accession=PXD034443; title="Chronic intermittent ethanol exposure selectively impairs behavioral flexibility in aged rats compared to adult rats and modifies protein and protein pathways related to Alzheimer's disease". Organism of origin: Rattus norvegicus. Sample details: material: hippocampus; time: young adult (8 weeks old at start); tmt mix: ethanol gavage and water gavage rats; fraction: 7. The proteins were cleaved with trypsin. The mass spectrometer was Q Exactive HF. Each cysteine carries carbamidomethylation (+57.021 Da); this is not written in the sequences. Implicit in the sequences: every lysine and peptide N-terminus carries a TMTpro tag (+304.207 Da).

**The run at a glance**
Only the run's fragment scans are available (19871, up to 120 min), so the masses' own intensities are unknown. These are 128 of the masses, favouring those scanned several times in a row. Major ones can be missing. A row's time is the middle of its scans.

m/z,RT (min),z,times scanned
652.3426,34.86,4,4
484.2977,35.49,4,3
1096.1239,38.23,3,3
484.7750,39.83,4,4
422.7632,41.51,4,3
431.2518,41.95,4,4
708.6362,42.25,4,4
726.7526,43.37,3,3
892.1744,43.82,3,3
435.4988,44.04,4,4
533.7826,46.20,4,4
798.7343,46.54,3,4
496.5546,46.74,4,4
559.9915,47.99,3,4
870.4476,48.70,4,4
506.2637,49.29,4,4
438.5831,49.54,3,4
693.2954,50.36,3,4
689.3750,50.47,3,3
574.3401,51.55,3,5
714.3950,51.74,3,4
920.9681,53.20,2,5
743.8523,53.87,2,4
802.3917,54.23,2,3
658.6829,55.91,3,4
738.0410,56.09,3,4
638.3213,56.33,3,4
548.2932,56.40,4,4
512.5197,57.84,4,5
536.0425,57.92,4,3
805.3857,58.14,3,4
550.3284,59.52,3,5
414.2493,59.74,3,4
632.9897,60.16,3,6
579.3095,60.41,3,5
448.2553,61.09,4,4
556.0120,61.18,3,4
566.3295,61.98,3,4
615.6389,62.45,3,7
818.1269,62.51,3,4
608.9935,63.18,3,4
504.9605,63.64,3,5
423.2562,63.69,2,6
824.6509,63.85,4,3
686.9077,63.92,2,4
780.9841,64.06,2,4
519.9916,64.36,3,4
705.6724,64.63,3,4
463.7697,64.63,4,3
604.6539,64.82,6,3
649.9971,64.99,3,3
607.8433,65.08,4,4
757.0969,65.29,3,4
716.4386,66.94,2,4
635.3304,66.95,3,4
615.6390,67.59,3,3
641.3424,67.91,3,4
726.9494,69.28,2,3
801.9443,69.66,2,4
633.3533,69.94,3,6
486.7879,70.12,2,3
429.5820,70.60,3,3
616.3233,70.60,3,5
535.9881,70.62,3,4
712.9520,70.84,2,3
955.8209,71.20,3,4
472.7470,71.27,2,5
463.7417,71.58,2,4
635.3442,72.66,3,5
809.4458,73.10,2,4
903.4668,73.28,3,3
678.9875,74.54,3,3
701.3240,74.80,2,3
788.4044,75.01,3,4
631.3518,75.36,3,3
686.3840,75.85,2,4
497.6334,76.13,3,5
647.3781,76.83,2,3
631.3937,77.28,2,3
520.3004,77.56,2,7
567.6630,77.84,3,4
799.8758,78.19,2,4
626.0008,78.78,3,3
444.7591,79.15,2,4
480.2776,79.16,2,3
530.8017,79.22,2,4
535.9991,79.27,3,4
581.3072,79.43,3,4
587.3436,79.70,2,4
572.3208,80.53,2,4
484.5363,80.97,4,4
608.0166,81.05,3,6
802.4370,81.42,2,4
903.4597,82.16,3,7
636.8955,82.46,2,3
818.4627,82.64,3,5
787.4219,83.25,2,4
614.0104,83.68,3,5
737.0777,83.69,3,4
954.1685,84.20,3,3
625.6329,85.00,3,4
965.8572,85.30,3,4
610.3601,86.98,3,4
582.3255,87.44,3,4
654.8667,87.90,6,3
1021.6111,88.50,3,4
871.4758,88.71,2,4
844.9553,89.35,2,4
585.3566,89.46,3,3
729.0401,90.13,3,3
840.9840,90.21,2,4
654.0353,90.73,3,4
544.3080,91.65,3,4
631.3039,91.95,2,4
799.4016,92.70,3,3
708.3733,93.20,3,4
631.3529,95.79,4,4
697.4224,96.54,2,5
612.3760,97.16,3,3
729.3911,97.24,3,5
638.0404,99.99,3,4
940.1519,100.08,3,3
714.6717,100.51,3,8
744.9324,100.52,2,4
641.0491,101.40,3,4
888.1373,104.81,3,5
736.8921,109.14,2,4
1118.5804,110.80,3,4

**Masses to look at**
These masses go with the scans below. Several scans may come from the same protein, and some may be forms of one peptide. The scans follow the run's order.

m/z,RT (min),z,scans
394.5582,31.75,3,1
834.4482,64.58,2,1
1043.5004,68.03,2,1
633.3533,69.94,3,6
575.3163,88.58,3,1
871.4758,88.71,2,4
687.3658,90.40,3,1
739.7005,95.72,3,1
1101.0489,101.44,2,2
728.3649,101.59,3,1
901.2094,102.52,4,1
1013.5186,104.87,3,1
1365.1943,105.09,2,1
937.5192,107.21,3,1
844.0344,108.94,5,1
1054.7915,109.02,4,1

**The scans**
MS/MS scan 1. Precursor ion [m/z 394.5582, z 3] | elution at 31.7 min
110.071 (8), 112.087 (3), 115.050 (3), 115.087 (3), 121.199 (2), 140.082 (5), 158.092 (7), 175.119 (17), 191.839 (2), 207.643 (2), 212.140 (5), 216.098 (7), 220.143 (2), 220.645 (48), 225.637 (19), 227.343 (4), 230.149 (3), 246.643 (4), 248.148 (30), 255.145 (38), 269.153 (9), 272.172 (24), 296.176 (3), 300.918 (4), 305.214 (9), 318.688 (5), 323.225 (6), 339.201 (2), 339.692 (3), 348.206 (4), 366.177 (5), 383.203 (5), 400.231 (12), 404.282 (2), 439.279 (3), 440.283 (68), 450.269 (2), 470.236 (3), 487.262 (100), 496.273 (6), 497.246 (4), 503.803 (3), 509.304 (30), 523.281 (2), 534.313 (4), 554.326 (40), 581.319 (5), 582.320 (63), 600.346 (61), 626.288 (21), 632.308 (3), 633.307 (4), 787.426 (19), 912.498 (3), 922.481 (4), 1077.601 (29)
Proposed peptides:
1) NYLSQPR [secure]
Explained peaks: 112.087 = imm(R-NH3), 158.092 = y1-NH3, 175.119 = y1, 216.098 = int(SQ), 255.145 = y2-NH3, 272.172 = y2, 305.214 = intact tag, 383.203 = y3-NH3, 400.231 = y3, 470.236 = y4-NH3, 487.262 = y4, 554.326 = a2, 582.320 = b2, 600.346 = y5

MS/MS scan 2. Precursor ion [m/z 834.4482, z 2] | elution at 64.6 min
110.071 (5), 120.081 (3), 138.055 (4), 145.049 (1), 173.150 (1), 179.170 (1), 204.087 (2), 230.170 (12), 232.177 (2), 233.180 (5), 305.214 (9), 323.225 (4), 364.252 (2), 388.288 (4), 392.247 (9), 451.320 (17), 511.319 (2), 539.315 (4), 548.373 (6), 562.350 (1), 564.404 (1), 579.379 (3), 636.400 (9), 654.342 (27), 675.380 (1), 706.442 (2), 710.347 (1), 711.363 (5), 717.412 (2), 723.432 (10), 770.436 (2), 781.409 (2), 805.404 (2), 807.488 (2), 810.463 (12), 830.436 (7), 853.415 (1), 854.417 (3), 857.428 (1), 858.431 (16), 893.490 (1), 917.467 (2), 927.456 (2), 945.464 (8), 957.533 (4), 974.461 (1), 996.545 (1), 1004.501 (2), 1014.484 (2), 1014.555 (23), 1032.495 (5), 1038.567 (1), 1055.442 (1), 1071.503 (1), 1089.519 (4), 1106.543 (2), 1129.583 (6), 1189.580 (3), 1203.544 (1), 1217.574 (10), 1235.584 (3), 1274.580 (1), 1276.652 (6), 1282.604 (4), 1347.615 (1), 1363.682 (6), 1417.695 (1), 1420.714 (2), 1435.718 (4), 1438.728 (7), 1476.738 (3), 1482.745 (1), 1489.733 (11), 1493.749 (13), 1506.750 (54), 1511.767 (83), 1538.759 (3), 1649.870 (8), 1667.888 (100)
Proposed peptides:
1) SFDGFSSGQK [secure]
Explained peaks: 120.081 = imm(F), 305.214 = intact tag, 364.252 = a1, 392.247 = b1, 451.320 = y1, 511.319 = a2, 539.315 = b2, 562.350 = y2-NH3, 579.379 = y2, 636.400 = y3, 654.342 = b3, 711.363 = b4, 723.432 = y4, 810.463 = y5, 830.436 = a5, 858.431 = b5, 917.467 = a6, 927.456 = b6-H2O, 945.464 = b6, 957.533 = y6, 996.545 = y7-H2O, 1004.501 = a7, 1014.484 = b7-H2O, 1014.555 = y7, 1032.495 = b7, 1071.503 = b8-H2O, 1089.519 = b8, 1129.583 = y8, 1189.580 = a9, 1217.574 = b9, 1276.652 = y9, 1667.888 = p

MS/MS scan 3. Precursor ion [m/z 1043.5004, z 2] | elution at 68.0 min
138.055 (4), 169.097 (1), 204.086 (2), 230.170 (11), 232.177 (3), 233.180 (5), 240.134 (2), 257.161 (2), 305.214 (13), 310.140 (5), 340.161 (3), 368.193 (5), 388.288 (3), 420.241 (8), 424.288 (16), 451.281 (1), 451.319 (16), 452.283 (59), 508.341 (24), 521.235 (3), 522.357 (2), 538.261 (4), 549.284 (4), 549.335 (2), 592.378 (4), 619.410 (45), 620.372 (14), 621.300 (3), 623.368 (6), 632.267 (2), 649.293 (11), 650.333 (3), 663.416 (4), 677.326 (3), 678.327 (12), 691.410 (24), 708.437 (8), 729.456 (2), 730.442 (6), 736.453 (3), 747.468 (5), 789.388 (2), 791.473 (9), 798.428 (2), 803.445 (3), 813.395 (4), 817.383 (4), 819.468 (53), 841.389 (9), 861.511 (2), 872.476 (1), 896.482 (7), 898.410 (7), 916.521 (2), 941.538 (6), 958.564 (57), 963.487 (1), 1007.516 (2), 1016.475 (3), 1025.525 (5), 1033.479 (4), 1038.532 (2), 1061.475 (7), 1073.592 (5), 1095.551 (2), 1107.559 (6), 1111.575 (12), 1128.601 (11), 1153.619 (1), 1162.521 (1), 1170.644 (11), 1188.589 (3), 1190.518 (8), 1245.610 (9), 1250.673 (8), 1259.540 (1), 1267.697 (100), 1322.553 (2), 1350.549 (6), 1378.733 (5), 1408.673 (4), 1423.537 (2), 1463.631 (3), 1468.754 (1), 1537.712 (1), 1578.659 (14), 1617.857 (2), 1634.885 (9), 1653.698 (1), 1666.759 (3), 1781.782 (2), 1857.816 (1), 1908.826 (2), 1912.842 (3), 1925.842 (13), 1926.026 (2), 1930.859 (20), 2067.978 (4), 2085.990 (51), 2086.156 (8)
Proposed peptides:
1) DEEYGYECLDGK [secure]
Explained peaks: 305.214 = intact tag, 420.241 = b1, 451.319 = y1, 508.341 = y2, 549.284 = b2, 623.368 = y3, 650.333 = a3, 678.327 = b3, 736.453 = y4, 813.395 = a4, 841.389 = b4, 896.482 = y5, 898.410 = b5, 1007.516 = y6-H2O, 1025.525 = y6, 1033.479 = a6, 1061.475 = b6, 1162.521 = a7, 1188.589 = y7, 1190.518 = b7, 1245.610 = y8, 1322.553 = a8, 1350.549 = b8, 1408.673 = y9, 1463.631 = b9, 1537.712 = y10, 1578.659 = b10, 1666.759 = y11, 2085.990 = p

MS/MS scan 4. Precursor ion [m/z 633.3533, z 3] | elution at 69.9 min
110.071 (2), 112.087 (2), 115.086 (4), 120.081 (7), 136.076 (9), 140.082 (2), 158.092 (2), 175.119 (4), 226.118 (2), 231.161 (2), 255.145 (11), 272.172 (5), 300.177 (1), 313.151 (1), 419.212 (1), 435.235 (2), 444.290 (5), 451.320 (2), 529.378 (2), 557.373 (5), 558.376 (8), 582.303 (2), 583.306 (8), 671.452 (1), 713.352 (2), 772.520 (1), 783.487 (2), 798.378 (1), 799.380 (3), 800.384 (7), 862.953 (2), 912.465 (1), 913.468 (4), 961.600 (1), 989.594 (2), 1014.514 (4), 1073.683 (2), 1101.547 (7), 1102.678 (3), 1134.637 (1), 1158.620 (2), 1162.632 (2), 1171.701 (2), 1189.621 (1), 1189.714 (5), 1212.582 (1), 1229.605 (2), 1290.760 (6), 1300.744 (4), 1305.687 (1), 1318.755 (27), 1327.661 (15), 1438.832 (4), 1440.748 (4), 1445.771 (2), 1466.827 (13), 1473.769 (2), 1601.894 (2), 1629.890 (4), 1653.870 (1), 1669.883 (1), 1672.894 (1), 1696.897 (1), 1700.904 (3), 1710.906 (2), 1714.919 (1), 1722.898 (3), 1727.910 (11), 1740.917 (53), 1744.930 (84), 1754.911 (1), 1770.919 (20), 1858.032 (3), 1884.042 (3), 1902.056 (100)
Proposed peptides:
1) RIPQSTLSEFYPR [probable]
Explained peaks: 112.087 = imm(R-NH3), 120.081 = imm(F), 136.076 = imm(Y), 158.092 = y1-NH3, 175.119 = y1, 231.161 = b1 2+, 255.145 = y2-NH3, 272.172 = y2, 435.235 = y3, 557.373 = b2-NH3, 582.303 = y4, 671.452 = b3, 798.378 = y6

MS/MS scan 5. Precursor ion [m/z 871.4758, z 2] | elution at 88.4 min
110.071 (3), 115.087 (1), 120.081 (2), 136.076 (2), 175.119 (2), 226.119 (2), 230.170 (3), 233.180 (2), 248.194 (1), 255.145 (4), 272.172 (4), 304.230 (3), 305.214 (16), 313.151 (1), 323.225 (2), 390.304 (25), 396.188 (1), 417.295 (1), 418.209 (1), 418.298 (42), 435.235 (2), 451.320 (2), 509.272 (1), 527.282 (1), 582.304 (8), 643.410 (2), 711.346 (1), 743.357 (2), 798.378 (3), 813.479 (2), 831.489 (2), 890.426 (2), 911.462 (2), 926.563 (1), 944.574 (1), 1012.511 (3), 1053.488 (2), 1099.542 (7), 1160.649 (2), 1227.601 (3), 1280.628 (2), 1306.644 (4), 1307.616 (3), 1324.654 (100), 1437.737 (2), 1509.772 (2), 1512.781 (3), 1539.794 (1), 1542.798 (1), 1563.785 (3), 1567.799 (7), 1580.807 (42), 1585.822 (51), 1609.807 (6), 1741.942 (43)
Against scan 4, the neutral mass is about 156.10 Da lighter. Shared peaks include scan 4's y1, y2, y3, y4 and y6.
Proposed peptides:
1) IPQSTLSEFYPR [secure]
Explained peaks: 120.081 = imm(F), 136.076 = imm(Y), 175.119 = y1, 226.119 = int(PQ), 255.145 = y2-NH3, 272.172 = y2, 305.214 = intact tag, 313.151 = int(PQS), 390.304 = a1, 418.209 = y3-NH3, 418.298 = b1, 435.235 = y3, 527.282 = int(PQSTL), 582.304 = y4, 643.410 = b3, 711.346 = y5, 798.378 = y6, 813.479 = b5-H2O, 831.489 = b5, 911.462 = y7, 926.563 = b6-H2O, 944.574 = b6, 1012.511 = y8, 1099.542 = y9, 1160.649 = b8, 1227.601 = y10, 1306.644 = y11-H2O, 1307.616 = y11-NH3, 1324.654 = y11, 1741.942 = p

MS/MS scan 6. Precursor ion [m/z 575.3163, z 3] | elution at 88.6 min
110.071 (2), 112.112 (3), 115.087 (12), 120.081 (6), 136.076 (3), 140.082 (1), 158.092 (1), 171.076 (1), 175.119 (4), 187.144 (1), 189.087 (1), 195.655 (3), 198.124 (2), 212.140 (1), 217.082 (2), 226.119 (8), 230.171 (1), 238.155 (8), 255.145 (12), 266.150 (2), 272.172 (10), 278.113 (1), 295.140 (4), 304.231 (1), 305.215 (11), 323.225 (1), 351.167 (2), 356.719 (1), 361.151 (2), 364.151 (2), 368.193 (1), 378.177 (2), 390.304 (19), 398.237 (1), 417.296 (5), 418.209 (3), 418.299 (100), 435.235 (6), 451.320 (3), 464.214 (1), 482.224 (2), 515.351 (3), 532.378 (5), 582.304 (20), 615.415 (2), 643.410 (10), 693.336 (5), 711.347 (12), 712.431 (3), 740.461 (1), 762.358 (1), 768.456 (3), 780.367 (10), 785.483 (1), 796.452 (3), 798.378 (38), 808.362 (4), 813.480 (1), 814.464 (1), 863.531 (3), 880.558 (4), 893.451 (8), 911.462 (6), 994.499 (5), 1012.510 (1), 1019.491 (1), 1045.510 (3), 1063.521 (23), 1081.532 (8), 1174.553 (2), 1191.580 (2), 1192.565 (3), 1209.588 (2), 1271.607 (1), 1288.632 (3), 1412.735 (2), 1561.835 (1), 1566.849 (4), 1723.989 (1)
Compared with scan 5, this peptide measures about 18.01 Da lighter. The peaks in common include scan 5's y1, y2, y3, y4, y5, y6, y7 and y8. Moved by the same mass: that scan's b5 to 813.480, y9 to 1081.532, y10 to 1209.588.
Proposed peptides:
1) IPQS(-18.01)TLSEFYPR [probable]
Explained peaks: 120.081 = imm(F), 136.076 = imm(Y), 158.092 = y1-NH3, 171.076 = int(S(-18.01)T), 175.119 = y1, 189.087 = int(SE-CO), 198.124 = int(PQ-CO), 217.082 = int(SE), 226.119 = int(PQ), 255.145 = y2-NH3, 272.172 = y2, 295.140 = int(PQS(-18.01)), 305.215 = intact tag, 364.151 = int(SEF), 390.304 = a1, 418.209 = y3-NH3, 418.299 = b1, 435.235 = y3, 515.351 = b2, 582.304 = y4, 615.415 = a3, 643.410 = b3, 693.336 = y5-H2O, 711.347 = y5, 712.431 = b4, 780.367 = y6-H2O, 785.483 = a5, 796.452 = b5-NH3, 798.378 = y6, 813.480 = b5, 893.451 = y7-H2O, 911.462 = y7, 994.499 = y8-H2O, 1012.510 = y8, 1063.521 = y9-H2O, 1081.532 = y9, 1191.580 = y10-H2O, 1192.565 = y10-NH3, 1209.588 = y10, 1288.632 = y11-H2O

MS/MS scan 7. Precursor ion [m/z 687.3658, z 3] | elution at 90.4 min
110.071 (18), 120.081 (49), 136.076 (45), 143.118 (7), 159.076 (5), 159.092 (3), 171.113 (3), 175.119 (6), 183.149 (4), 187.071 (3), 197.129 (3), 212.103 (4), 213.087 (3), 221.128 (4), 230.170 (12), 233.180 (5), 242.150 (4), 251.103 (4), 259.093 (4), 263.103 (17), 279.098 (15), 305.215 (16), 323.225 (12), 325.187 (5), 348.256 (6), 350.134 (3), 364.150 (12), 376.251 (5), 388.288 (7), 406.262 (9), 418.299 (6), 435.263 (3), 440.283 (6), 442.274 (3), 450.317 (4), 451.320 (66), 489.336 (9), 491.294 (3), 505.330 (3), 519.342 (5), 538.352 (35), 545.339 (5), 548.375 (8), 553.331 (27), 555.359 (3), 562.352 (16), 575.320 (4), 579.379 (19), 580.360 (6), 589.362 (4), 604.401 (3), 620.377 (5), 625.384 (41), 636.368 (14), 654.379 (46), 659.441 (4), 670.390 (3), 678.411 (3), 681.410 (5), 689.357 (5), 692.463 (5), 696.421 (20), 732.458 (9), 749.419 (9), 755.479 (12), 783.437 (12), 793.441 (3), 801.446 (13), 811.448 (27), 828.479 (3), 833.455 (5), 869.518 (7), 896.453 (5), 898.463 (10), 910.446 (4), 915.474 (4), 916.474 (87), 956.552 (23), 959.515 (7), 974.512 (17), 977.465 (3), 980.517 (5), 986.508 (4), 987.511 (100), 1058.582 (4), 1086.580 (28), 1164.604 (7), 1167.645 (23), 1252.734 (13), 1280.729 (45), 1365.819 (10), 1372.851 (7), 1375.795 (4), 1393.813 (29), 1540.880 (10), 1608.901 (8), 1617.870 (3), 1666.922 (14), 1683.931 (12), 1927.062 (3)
Proposed peptides:
1) TFTFDAVYDASSK [secure]
Explained peaks: 120.081 = imm(F), 136.076 = imm(Y), 143.118 = int(AV-CO), 159.076 = int(AS), 171.113 = int(AV), 187.071 = int(DA), 251.103 = int(YD-CO), 263.103 = int(FD), 279.098 = int(YD), 305.215 = intact tag, 350.134 = int(YDA), 364.150 = int(TFD), 406.262 = b1, 451.320 = y1, 538.352 = y2, 553.331 = b2, 625.384 = y3, 636.368 = b3-H2O, 654.379 = b3, 678.411 = y4-H2O, 696.421 = y4, 783.437 = b4-H2O, 793.441 = y5-H2O, 801.446 = b4, 811.448 = y5, 898.463 = b5-H2O, 916.474 = b5, 959.515 = a6, 974.512 = y6, 987.511 = b6, 1058.582 = a7, 1086.580 = b7

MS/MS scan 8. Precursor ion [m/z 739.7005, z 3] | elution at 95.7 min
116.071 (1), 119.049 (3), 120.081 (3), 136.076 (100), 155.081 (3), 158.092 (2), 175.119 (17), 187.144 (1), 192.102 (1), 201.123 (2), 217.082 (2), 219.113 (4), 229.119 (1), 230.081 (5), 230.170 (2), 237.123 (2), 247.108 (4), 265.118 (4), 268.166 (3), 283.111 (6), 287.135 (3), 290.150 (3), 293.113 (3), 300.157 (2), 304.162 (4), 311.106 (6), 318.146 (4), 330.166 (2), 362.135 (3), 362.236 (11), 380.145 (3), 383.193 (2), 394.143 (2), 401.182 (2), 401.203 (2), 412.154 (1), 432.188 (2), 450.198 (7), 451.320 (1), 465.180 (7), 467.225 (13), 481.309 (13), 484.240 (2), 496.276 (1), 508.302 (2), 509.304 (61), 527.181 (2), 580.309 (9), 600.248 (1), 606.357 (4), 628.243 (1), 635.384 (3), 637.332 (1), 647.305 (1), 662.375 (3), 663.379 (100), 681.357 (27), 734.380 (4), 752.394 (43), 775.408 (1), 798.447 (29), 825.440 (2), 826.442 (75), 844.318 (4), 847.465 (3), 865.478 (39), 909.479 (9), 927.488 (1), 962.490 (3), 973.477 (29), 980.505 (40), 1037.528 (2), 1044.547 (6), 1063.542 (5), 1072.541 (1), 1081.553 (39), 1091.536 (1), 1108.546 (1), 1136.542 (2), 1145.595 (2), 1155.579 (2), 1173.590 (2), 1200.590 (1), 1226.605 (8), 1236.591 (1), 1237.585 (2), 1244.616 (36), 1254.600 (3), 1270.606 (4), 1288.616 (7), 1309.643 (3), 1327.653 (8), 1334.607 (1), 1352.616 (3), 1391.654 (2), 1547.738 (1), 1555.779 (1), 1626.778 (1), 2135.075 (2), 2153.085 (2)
Proposed peptides:
1) GFPGYM(+15.99)YTDLATIYER [secure]
Explained peaks: 120.081 = imm(F), 136.076 = imm(Y), 155.081 = int(PG), 158.092 = y1-NH3, 175.119 = y1, 201.123 = int(DL-CO), 217.082 = int(TD), 229.119 = int(DL), 237.123 = int(YT-CO), 247.108 = int(YT-H2O), 265.118 = int(YT), 283.111 = int(YM(+15.99)-CO), 287.135 = y2-NH3, 293.113 = int(YE), 300.157 = int(DLA), 304.162 = y2, 311.106 = int(YM(+15.99)), 318.146 = int(PGY), 330.166 = int(TDL), 362.135 = int(YTD-H2O), 362.236 = b1, 380.145 = int(YTD), 394.143 = int(M(+15.99)YT-H2O), 401.203 = int(TDLA), 412.154 = int(M(+15.99)YT), 450.198 = y3-NH3, 465.180 = int(PGYM(+15.99)), 467.225 = y3, 481.309 = a2, 509.304 = b2, 527.181 = int(M(+15.99)YTD), 580.309 = y4, 606.357 = b3, 628.243 = int(PGYM(+15.99)Y), 635.384 = a4, 663.379 = b4, 681.357 = y5, 734.380 = y6-H2O, 752.394 = y6, 798.447 = a5, 826.442 = b5, 847.465 = y7-H2O, 865.478 = y7, 909.479 = b6-CH4SO, 962.490 = y8-H2O, 973.477 = b6, 980.505 = y8, 1063.542 = y9-H2O, 1072.541 = b7-CH4SO, 1081.553 = y9, 1108.546 = a7, 1136.542 = b7, 1173.590 = b8-CH4SO, 1226.605 = y10-H2O, 1237.585 = b8, 1244.616 = y10, 1288.616 = b9-CH4SO, 1327.653 = y11-CH4SO, 1334.607 = b9-H2O, 1352.616 = b9, 1391.654 = y11, 1547.738 = y13-CH4SO

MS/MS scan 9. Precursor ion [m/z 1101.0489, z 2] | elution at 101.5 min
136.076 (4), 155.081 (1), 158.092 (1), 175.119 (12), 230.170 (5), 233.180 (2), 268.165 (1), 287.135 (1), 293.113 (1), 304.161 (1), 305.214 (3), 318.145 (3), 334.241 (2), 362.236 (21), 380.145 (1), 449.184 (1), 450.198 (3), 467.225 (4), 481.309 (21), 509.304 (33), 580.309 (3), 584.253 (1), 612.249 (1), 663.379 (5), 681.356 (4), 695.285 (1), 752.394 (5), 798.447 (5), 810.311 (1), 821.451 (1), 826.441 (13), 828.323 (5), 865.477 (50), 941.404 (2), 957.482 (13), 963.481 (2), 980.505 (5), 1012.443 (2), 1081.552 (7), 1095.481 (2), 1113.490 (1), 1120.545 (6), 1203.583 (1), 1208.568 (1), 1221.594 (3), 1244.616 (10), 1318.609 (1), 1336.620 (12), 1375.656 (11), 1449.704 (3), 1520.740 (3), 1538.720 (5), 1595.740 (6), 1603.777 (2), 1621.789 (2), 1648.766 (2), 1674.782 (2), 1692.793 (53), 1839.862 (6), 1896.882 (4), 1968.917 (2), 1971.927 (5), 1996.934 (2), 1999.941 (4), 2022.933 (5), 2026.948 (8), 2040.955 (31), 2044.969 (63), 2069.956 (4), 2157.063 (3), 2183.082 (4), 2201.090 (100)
Relative to scan 8, this peptide measures about 16.00 Da lighter. Recurring here: scan 8's y3, y4, y5, y6, y7, y8, y9 and y10. Moved by the same mass: that scan's b6 to 957.482, b7 to 1120.545, b8 to 1221.594, b9 to 1336.620, y11 to 1375.656.
Proposed peptides:
1) GFPGYMYTDLATIYER [secure]
Explained peaks: 136.076 = imm(Y), 155.081 = int(PG), 158.092 = y1-NH3, 175.119 = y1, 287.135 = y2-NH3, 293.113 = int(YE), 304.161 = y2, 305.214 = intact tag, 318.145 = int(PGY), 334.241 = a1, 362.236 = b1, 380.145 = int(YTD), 449.184 = int(PGYM), 450.198 = y3-NH3, 467.225 = y3, 481.309 = a2, 509.304 = b2, 580.309 = y4, 612.249 = int(PGYMY), 663.379 = b4, 681.356 = y5, 752.394 = y6, 798.447 = a5, 826.441 = b5, 865.477 = y7, 957.482 = b6, 963.481 = y8-NH3, 980.505 = y8, 1081.552 = y9, 1120.545 = b7, 1203.583 = b8-H2O, 1221.594 = b8, 1244.616 = y10, 1318.609 = b9-H2O, 1336.620 = b9, 1375.656 = y11, 1449.704 = b10, 1520.740 = b11, 1538.720 = y12, 1595.740 = y13, 1603.777 = b12-H2O, 1621.789 = b12, 1674.782 = y14-H2O, 1692.793 = y14, 1839.862 = y15, 2201.090 = p

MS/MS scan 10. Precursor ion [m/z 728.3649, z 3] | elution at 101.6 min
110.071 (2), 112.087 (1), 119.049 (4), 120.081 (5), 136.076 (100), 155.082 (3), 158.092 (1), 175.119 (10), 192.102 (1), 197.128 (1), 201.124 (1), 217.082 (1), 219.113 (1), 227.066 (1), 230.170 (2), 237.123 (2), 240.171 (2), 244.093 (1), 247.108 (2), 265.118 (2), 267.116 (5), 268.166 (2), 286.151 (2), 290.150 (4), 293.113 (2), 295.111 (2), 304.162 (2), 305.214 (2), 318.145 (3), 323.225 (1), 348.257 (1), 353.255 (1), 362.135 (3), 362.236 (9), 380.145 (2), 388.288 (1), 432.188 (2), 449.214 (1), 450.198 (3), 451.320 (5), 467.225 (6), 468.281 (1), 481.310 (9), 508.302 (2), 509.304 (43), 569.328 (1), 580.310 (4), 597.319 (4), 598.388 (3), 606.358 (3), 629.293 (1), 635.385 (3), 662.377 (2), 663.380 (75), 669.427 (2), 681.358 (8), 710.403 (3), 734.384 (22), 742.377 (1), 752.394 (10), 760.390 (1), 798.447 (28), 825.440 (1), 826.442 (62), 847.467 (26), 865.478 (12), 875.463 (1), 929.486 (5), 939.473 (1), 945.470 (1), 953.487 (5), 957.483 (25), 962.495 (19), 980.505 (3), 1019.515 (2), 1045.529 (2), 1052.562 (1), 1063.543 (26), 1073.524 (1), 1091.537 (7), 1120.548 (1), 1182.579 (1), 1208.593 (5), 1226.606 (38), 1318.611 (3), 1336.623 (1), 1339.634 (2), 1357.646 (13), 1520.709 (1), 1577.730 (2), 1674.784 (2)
Against scan 9, this peptide measures about 18.01 Da lighter. Recurring here: scan 9's b7, y1, y2, y3, y4, y5, y6 and y7. Moved by the same mass: scan 9's b9 to 1318.611, y8 to 962.495, y9 to 1063.543, y10 to 1226.606, y11 to 1357.646.
Proposed peptides:
1) GFPGYMYTD(-18.01)LATIYER [favoured]
2) GFPGYMYT(-18.01)DLATIYER [outside chance]
These differ only in where the modification sits.
Explained peaks for the leading candidate: 112.087 = imm(R-NH3), 120.081 = imm(F), 136.076 = imm(Y), 155.082 = int(PG), 158.092 = y1-NH3, 175.119 = y1, 237.123 = int(YT-CO), 247.108 = int(YT-H2O), 265.118 = int(YT), 267.116 = int(YM-CO), 286.151 = y2-H2O, 293.113 = int(YE), 295.111 = int(YM), 304.162 = y2, 305.214 = intact tag, 318.145 = int(PGY), 362.135 = int(YTD(-18.01)), 362.236 = b1, 449.214 = y3-H2O, 450.198 = y3-NH3, 467.225 = y3, 481.310 = a2, 509.304 = b2, 580.310 = y4, 606.358 = b3, 635.385 = a4, 663.380 = b4, 681.358 = y5, 734.384 = y6-H2O, 752.394 = y6, 798.447 = a5, 826.442 = b5, 847.467 = y7-H2O, 865.478 = y7, 929.486 = a6, 939.473 = b6-H2O, 945.470 = y8-NH3, 957.483 = b6, 962.495 = y8, 1045.529 = y9-H2O, 1063.543 = y9, 1120.548 = b7, 1208.593 = y10-H2O, 1226.606 = y10, 1318.611 = b9, 1339.634 = y11-H2O, 1357.646 = y11, 1520.709 = y12, 1577.730 = y13, 1674.784 = y14

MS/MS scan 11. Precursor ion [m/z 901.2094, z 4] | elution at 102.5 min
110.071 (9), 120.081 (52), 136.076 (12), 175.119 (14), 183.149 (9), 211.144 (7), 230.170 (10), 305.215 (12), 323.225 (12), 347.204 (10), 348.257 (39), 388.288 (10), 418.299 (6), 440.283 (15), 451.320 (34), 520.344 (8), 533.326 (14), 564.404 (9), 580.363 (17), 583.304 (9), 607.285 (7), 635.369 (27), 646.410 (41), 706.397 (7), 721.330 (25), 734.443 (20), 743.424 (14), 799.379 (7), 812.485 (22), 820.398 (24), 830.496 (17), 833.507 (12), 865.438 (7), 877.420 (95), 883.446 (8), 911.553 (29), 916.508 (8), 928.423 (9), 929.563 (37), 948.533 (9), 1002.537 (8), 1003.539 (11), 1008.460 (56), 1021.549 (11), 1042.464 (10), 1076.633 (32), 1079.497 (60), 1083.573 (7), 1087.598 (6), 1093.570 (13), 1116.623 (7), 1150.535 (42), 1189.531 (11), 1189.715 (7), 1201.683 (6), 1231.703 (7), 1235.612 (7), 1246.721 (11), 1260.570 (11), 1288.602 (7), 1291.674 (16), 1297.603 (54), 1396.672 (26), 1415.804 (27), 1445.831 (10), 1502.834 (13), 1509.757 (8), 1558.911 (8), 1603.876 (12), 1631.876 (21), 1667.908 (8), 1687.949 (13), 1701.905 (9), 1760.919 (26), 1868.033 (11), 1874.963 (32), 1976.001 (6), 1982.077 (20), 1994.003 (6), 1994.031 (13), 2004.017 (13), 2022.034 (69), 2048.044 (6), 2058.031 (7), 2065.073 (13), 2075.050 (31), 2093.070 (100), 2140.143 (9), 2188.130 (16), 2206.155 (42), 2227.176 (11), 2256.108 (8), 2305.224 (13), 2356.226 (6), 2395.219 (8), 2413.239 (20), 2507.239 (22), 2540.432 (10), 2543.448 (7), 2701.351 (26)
Proposed peptides:
1) SKDVVDYSEENFAIVFAAMGVNMETAR [secure]
Explained peaks: 120.081 = imm(F), 136.076 = imm(Y), 175.119 = y1, 305.215 = intact tag, 347.204 = y3, 607.285 = y5, 721.330 = y6, 820.398 = y7, 877.420 = y8, 1008.460 = y9, 1079.497 = y10, 1150.535 = y11, 1297.603 = y12, 1396.672 = y13, 1415.804 = b7, 1502.834 = b8, 1509.757 = y14, 1603.876 = a9, 1631.876 = b9, 1760.919 = b10, 1874.963 = b11, 1994.031 = a12, 2004.017 = b12-H2O, 2022.034 = b12, 2065.073 = a13, 2075.050 = b13-H2O, 2093.070 = b13, 2188.130 = b14-H2O, 2206.155 = b14, 2305.224 = b15

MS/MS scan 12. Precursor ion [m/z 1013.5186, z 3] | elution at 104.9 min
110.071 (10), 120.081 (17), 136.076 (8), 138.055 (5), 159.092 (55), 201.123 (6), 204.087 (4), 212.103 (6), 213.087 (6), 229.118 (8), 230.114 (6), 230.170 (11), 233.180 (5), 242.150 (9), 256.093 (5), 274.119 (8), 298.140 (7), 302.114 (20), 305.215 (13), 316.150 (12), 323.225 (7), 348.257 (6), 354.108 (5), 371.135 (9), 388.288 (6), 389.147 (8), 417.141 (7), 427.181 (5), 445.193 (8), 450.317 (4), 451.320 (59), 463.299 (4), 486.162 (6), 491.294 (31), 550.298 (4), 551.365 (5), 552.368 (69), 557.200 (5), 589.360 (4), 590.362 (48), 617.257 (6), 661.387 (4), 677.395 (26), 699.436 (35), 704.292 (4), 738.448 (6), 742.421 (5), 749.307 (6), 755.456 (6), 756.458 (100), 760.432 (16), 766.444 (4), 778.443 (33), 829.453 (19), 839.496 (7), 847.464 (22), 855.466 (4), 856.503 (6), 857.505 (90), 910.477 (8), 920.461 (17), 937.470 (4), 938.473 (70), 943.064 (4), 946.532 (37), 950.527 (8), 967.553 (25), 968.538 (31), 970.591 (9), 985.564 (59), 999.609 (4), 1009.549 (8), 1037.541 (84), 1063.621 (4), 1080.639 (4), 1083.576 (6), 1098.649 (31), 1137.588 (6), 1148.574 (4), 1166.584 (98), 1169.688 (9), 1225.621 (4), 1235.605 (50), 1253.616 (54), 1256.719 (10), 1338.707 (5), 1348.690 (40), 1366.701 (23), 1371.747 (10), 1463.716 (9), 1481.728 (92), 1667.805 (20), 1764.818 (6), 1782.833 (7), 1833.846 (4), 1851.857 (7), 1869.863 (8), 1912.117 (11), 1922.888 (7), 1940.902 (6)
Proposed peptides:
1) WVSTCVESLDWDSAIQTGFTK [secure]
Explained peaks: 120.081 = imm(F), 159.092 = imm(W), 201.123 = int(SL), 212.103 = int(QT-H2O), 229.118 = int(VE), 230.114 = int(QT), 242.150 = int(IQ), 274.119 = int(DW-CO), 298.140 = int(VES-H2O), 302.114 = int(DW), 305.215 = intact tag, 316.150 = int(VES), 371.135 = int(CVE-H2O), 389.147 = int(CVE), 417.141 = int(DWD), 445.193 = int(ESLD), 451.320 = y1, 463.299 = a1, 491.294 = b1, 552.368 = y2, 590.362 = b2, 677.395 = b3, 699.436 = y3, 738.448 = y4-H2O, 756.458 = y4, 760.432 = b4-H2O, 778.443 = b4, 839.496 = y5-H2O, 857.505 = y5, 910.477 = a5, 920.461 = b5-H2O, 938.473 = b5, 967.553 = y6-H2O, 968.538 = y6-NH3, 985.564 = y6, 1009.549 = a6, 1037.541 = b6, 1080.639 = y7-H2O, 1098.649 = y7, 1148.574 = b7-H2O, 1166.584 = b7, 1169.688 = y8, 1225.621 = a8, 1235.605 = b8-H2O, 1253.616 = b8, 1256.719 = y9, 1338.707 = a9, 1348.690 = b9-H2O, 1366.701 = b9, 1371.747 = y10, 1463.716 = b10-H2O, 1481.728 = b10, 1667.805 = b11, 1764.818 = b12-H2O, 1782.833 = b12, 1851.857 = b13-H2O, 1869.863 = b13, 1922.888 = b14-H2O, 1940.902 = b14

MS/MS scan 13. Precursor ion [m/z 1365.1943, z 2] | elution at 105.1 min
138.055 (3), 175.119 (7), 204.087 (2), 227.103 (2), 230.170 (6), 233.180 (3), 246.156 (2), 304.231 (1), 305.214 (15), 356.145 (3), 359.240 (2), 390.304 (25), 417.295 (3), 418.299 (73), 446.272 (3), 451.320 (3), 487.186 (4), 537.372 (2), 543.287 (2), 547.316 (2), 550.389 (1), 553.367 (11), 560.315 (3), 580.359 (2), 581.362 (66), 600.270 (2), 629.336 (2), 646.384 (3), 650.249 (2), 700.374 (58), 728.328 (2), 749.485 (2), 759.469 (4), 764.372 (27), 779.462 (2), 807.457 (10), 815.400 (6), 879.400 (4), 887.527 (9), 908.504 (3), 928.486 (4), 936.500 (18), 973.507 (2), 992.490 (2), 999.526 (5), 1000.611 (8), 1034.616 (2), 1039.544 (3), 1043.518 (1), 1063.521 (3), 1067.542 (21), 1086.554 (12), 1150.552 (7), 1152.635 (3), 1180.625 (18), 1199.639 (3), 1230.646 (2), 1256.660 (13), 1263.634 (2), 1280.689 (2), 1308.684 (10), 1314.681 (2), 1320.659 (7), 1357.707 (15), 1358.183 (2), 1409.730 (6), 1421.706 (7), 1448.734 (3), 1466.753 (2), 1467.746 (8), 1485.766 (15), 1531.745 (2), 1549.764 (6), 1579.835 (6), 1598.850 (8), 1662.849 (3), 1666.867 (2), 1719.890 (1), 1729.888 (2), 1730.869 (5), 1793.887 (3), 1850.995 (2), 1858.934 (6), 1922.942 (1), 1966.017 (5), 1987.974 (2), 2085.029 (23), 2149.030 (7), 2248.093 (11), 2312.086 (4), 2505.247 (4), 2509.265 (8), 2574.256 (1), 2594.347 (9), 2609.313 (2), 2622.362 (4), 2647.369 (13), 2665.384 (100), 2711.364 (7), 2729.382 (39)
Proposed peptides:
1) IYPEEMIQTGISAIDGM(+15.99)NSIAR [secure]
Explained peaks: 175.119 = y1, 227.103 = int(PE), 246.156 = y2, 305.214 = intact tag, 356.145 = int(PEE), 359.240 = y3, 390.304 = a1, 418.299 = b1, 446.272 = y4, 487.186 = int(PEEM), 543.287 = y5-NH3, 553.367 = a2, 560.315 = y5, 581.362 = b2, 600.270 = int(PEEMI), 700.374 = y7-CH4SO, 728.328 = int(PEEMIQ), 764.372 = y7, 779.462 = a4, 807.457 = b4, 815.400 = y8-CH4SO, 879.400 = y8, 908.504 = a5, 928.486 = y9-CH4SO, 936.500 = b5, 992.490 = y9, 999.526 = y10-CH4SO, 1039.544 = a6, 1063.521 = y10, 1067.542 = b6, 1086.554 = y11-CH4SO, 1150.552 = y11, 1152.635 = a7, 1180.625 = b7, 1199.639 = y12-CH4SO, 1256.660 = y13-CH4SO, 1263.634 = y12, 1280.689 = a8, 1308.684 = b8, 1320.659 = y13, 1357.707 = y14-CH4SO, 1409.730 = b9, 1421.706 = y14, 1448.734 = b10-H2O, 1466.753 = b10, 1485.766 = y15-CH4SO, 1531.745 = y15-H2O, 1549.764 = y15, 1579.835 = b11, 1598.850 = y16-CH4SO, 1662.849 = y16, 1666.867 = b12, 1719.890 = b13-H2O, 1729.888 = y17-CH4SO, 1793.887 = y17, 1850.995 = b14, 1858.934 = y18-CH4SO, 1922.942 = y18, 1966.017 = b15, 1987.974 = y19-CH4SO, 2085.029 = y20-CH4SO, 2149.030 = y20, 2248.093 = y21-CH4SO, 2312.086 = y21, 2729.382 = p

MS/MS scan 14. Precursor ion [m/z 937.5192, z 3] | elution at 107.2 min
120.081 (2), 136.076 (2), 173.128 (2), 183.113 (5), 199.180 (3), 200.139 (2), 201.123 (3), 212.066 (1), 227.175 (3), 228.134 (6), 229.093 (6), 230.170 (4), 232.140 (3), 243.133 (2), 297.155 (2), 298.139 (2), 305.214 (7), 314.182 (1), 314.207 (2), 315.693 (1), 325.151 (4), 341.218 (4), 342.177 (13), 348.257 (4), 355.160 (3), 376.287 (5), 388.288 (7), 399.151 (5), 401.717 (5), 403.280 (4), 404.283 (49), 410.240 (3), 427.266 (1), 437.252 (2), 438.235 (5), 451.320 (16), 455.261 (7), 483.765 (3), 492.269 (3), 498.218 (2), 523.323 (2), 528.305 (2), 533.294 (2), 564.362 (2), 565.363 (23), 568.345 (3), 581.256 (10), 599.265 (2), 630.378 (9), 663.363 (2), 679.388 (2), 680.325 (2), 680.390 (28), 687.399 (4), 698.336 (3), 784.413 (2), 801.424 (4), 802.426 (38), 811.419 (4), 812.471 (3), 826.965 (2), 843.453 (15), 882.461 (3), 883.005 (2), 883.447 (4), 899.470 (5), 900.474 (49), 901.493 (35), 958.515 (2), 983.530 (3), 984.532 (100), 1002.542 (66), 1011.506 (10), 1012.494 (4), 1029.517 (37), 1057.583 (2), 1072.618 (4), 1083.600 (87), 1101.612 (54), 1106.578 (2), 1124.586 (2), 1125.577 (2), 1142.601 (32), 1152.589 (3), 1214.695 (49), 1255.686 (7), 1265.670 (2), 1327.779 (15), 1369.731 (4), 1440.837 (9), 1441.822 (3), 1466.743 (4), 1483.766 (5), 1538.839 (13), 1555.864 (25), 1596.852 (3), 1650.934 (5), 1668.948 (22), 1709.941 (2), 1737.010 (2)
Proposed peptides:
1) VPEGDVTVILNNLLEGYDNK [secure]
Explained peaks: 136.076 = imm(Y), 173.128 = int(VT-CO), 183.113 = int(VT-H2O), 199.180 = int(IL-CO), 200.139 = int(LN-CO), 201.123 = int(VT), 227.175 = int(IL), 228.134 = int(LN), 229.093 = int(NN), 243.133 = int(LE), 305.214 = intact tag, 314.207 = int(TVI), 341.218 = int(ILN), 342.177 = int(LNN), 376.287 = a1, 399.151 = int(PEGD), 404.283 = b1, 451.320 = y1, 455.261 = int(ILNN), 498.218 = int(PEGDV), 565.363 = y2, 599.265 = int(PEGDVT), 630.378 = b3, 663.363 = y3-NH3, 680.390 = y3, 687.399 = b4, 784.413 = b5-H2O, 802.426 = b5, 843.453 = y4, 882.461 = y5-H2O, 883.447 = y5-NH3, 900.474 = y5, 901.493 = b6, 984.532 = b7-H2O, 1002.542 = b7, 1011.506 = y6-H2O, 1012.494 = y6-NH3, 1029.517 = y6, 1083.600 = b8-H2O, 1101.612 = b8, 1124.586 = y7-H2O, 1125.577 = y7-NH3, 1142.601 = y7, 1214.695 = b9, 1255.686 = y8, 1327.779 = b10, 1369.731 = y9, 1441.822 = b11, 1466.743 = y10-NH3, 1483.766 = y10, 1538.839 = b12-NH3, 1555.864 = b12, 1596.852 = y11, 1650.934 = b13-H2O, 1668.948 = b13, 1709.941 = y12

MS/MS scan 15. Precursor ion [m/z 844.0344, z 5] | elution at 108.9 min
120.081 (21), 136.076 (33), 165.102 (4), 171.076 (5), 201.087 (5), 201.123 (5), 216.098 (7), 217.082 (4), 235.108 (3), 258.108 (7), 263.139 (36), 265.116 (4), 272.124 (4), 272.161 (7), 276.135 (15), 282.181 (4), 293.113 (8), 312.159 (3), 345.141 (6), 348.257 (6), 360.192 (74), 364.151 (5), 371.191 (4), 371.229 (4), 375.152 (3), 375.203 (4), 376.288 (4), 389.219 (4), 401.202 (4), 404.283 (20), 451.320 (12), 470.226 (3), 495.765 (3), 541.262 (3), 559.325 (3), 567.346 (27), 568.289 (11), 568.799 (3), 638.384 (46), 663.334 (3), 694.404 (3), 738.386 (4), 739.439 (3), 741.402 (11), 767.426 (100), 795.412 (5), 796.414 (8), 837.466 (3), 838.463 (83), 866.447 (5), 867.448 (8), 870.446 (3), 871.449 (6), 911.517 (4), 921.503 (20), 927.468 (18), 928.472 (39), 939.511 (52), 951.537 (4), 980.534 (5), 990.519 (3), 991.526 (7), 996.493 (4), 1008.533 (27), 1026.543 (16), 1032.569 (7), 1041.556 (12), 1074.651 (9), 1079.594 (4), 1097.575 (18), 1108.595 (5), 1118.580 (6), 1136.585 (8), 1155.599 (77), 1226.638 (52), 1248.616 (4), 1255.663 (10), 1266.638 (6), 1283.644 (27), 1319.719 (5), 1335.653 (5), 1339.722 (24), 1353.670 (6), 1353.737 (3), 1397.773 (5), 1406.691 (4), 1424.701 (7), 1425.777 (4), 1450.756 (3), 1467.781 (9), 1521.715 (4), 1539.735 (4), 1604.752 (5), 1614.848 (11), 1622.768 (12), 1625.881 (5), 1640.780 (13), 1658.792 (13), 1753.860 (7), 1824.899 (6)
Proposed peptides:
1) VYAEATSQESADTLAYEVSLAVFQLAGGIGERPQPPF [probable]
Explained peaks: 120.081 = imm(F), 136.076 = imm(Y), 201.087 = int(AE), 201.123 = int(SL), 216.098 = int(SQ), 217.082 = int(ES), 235.108 = int(YA), 258.108 = int(QE), 263.139 = y2, 272.124 = int(AEA), 272.161 = int(SLA), 276.135 = int(FQ), 293.113 = int(YE), 345.141 = int(SQE), 360.192 = y3, 364.151 = int(YAE), 371.229 = int(VSLA), 375.152 = int(SADT), 375.203 = int(VFQ), 376.288 = a1, 389.219 = int(FQL), 401.202 = int(ADTL), 404.283 = b1, 567.346 = b2, 568.799 = y11-H2O 2+, 638.384 = b3, 741.402 = y6, 767.426 = b4, 838.463 = b5, 870.446 = y7, 911.517 = a6, 921.503 = b6-H2O, 927.468 = y8, 939.511 = b6, 1008.533 = b7-H2O, 1026.543 = b7, 1097.575 = y10, 1136.585 = b8-H2O, 1283.644 = b9, 1753.860 = b14-NH3, 1824.899 = b15-NH3

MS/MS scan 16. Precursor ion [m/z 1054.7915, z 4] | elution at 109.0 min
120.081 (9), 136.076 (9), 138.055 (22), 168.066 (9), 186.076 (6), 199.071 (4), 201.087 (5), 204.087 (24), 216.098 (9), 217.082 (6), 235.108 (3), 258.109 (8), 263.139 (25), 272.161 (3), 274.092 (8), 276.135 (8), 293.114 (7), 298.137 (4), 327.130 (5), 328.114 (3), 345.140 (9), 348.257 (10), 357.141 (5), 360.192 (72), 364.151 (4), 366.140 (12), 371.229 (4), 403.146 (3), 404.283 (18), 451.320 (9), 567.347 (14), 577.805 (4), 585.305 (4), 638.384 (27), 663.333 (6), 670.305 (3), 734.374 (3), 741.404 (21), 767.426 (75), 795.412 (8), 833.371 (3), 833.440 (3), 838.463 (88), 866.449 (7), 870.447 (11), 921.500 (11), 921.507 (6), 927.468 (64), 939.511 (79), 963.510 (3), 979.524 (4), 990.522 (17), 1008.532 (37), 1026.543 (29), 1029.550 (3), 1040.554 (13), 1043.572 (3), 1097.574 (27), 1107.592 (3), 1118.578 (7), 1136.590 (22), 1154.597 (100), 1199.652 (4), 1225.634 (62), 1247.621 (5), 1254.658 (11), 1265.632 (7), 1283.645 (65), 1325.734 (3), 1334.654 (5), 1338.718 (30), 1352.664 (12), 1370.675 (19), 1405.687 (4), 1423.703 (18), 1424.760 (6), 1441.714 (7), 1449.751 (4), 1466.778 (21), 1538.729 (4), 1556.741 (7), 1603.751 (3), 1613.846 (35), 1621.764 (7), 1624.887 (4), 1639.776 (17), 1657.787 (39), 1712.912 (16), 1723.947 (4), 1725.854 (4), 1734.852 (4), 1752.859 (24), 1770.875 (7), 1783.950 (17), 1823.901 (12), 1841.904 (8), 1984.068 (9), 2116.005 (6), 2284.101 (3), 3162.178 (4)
Same neutral mass as scan 15, at another charge and at about the same time. The peaks in common include that scan's b7, b9, y2, y3, y6, y7, y8 and y10.
Proposed peptides:
1) VYAEATSQESADTLAYEVSLAVFQLAGGIGERPQPPF [secure]
Explained peaks: 120.081 = imm(F), 136.076 = imm(Y), 199.071 = int(ES-H2O), 201.087 = int(AE), 216.098 = int(SQ), 217.082 = int(ES), 235.108 = int(YA), 258.109 = int(QE), 263.139 = y2, 272.161 = int(SLA), 276.135 = int(FQ), 293.114 = int(YE), 327.130 = int(SQE-H2O), 345.140 = int(SQE), 360.192 = y3, 364.151 = int(YAE), 371.229 = int(VSLA), 403.146 = int(ESAD), 404.283 = b1, 567.347 = b2, 577.805 = y11 2+, 585.305 = y5, 638.384 = b3, 741.404 = y6, 767.426 = b4, 838.463 = b5, 870.447 = y7, 921.500 = b6-H2O, 927.468 = y8, 939.511 = b6, 1008.532 = b7-H2O, 1026.543 = b7, 1040.554 = y9, 1097.574 = y10, 1136.590 = b8-H2O, 1154.597 = b8, 1225.634 = y12, 1265.632 = b9-H2O, 1283.645 = b9, 1338.718 = y13, 1352.664 = b10-H2O, 1370.675 = b10, 1423.703 = b11-H2O, 1441.714 = b11, 1449.751 = y14-NH3, 1466.778 = y14, 1538.729 = b12-H2O, 1556.741 = b12, 1613.846 = y15, 1639.776 = b13-H2O, 1657.787 = b13, 1712.912 = y16, 1752.859 = b14-H2O, 1770.875 = b14, 1783.950 = y17, 1823.901 = b15-H2O, 1841.904 = b15, 1984.068 = y19, 2116.005 = b17-H2O

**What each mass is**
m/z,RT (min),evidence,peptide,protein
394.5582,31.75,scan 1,NYLSQPR,Atp6v1b2
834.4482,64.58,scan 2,SFDGFSSGQK,Hebp2
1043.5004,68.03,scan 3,DEEYGYECLDGK,Gabrg2
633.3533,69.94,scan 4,RIPQSTLSEFYPR,Atp6v1b2
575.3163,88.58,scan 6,IPQS(-18.01)TLSEFYPR,Atp6v1b2
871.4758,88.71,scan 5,IPQSTLSEFYPR,Atp6v1b2
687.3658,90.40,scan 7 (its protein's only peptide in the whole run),TFTFDAVYDASSK,Kif3c (rests on one peptide)
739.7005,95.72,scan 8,GFPGYM(+15.99)YTDLATIYER,Atp6v1b2
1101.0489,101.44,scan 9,GFPGYMYTDLATIYER,Atp6v1b2
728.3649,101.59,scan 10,GFPGYMYTD(-18.01)LATIYER (uncertain),"Atp6v1b2, if the peptide is right"
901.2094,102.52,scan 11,SKDVVDYSEENFAIVFAAMGVNMETAR,Atp6v1b2
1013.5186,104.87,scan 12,WVSTCVESLDWDSAIQTGFTK,Hebp2
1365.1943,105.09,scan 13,IYPEEMIQTGISAIDGM(+15.99)NSIAR,Atp6v1b2
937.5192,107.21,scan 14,VPEGDVTVILNNLLEGYDNK,Gabrg2
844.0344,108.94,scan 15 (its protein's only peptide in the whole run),VYAEATSQESADTLAYEVSLAVFQLAGGIGERPQPPF,Pgm3 (rests on one peptide)
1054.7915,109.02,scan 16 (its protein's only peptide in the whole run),VYAEATSQESADTLAYEVSLAVFQLAGGIGERPQPPF,Pgm3 (rests on one peptide)

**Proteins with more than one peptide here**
- Scans 1, 4, 5, 6, 8, 9, 11 and 13: 6 peptides of V-type proton ATPase subunit B, brain isoform (Atp6v1b2, P62815). These scans cover residues 38-44, 164-185, 216-242, 322-337 and 494-506 of its 511 residues. Scan 10 may belong here too.
- Scans 2 and 12: 2 peptides of Heme-binding protein 2 (Hebp2, A6JPA3). These scans cover residues 46-66 and 139-148 of its 203 residues.
- Scans 3 and 14: 2 peptides of Gamma-aminobutyric acid receptor subunit gamma-2 (Gabrg2, P18508). These scans cover residues 60-79 and 400-411 of its 466 residues.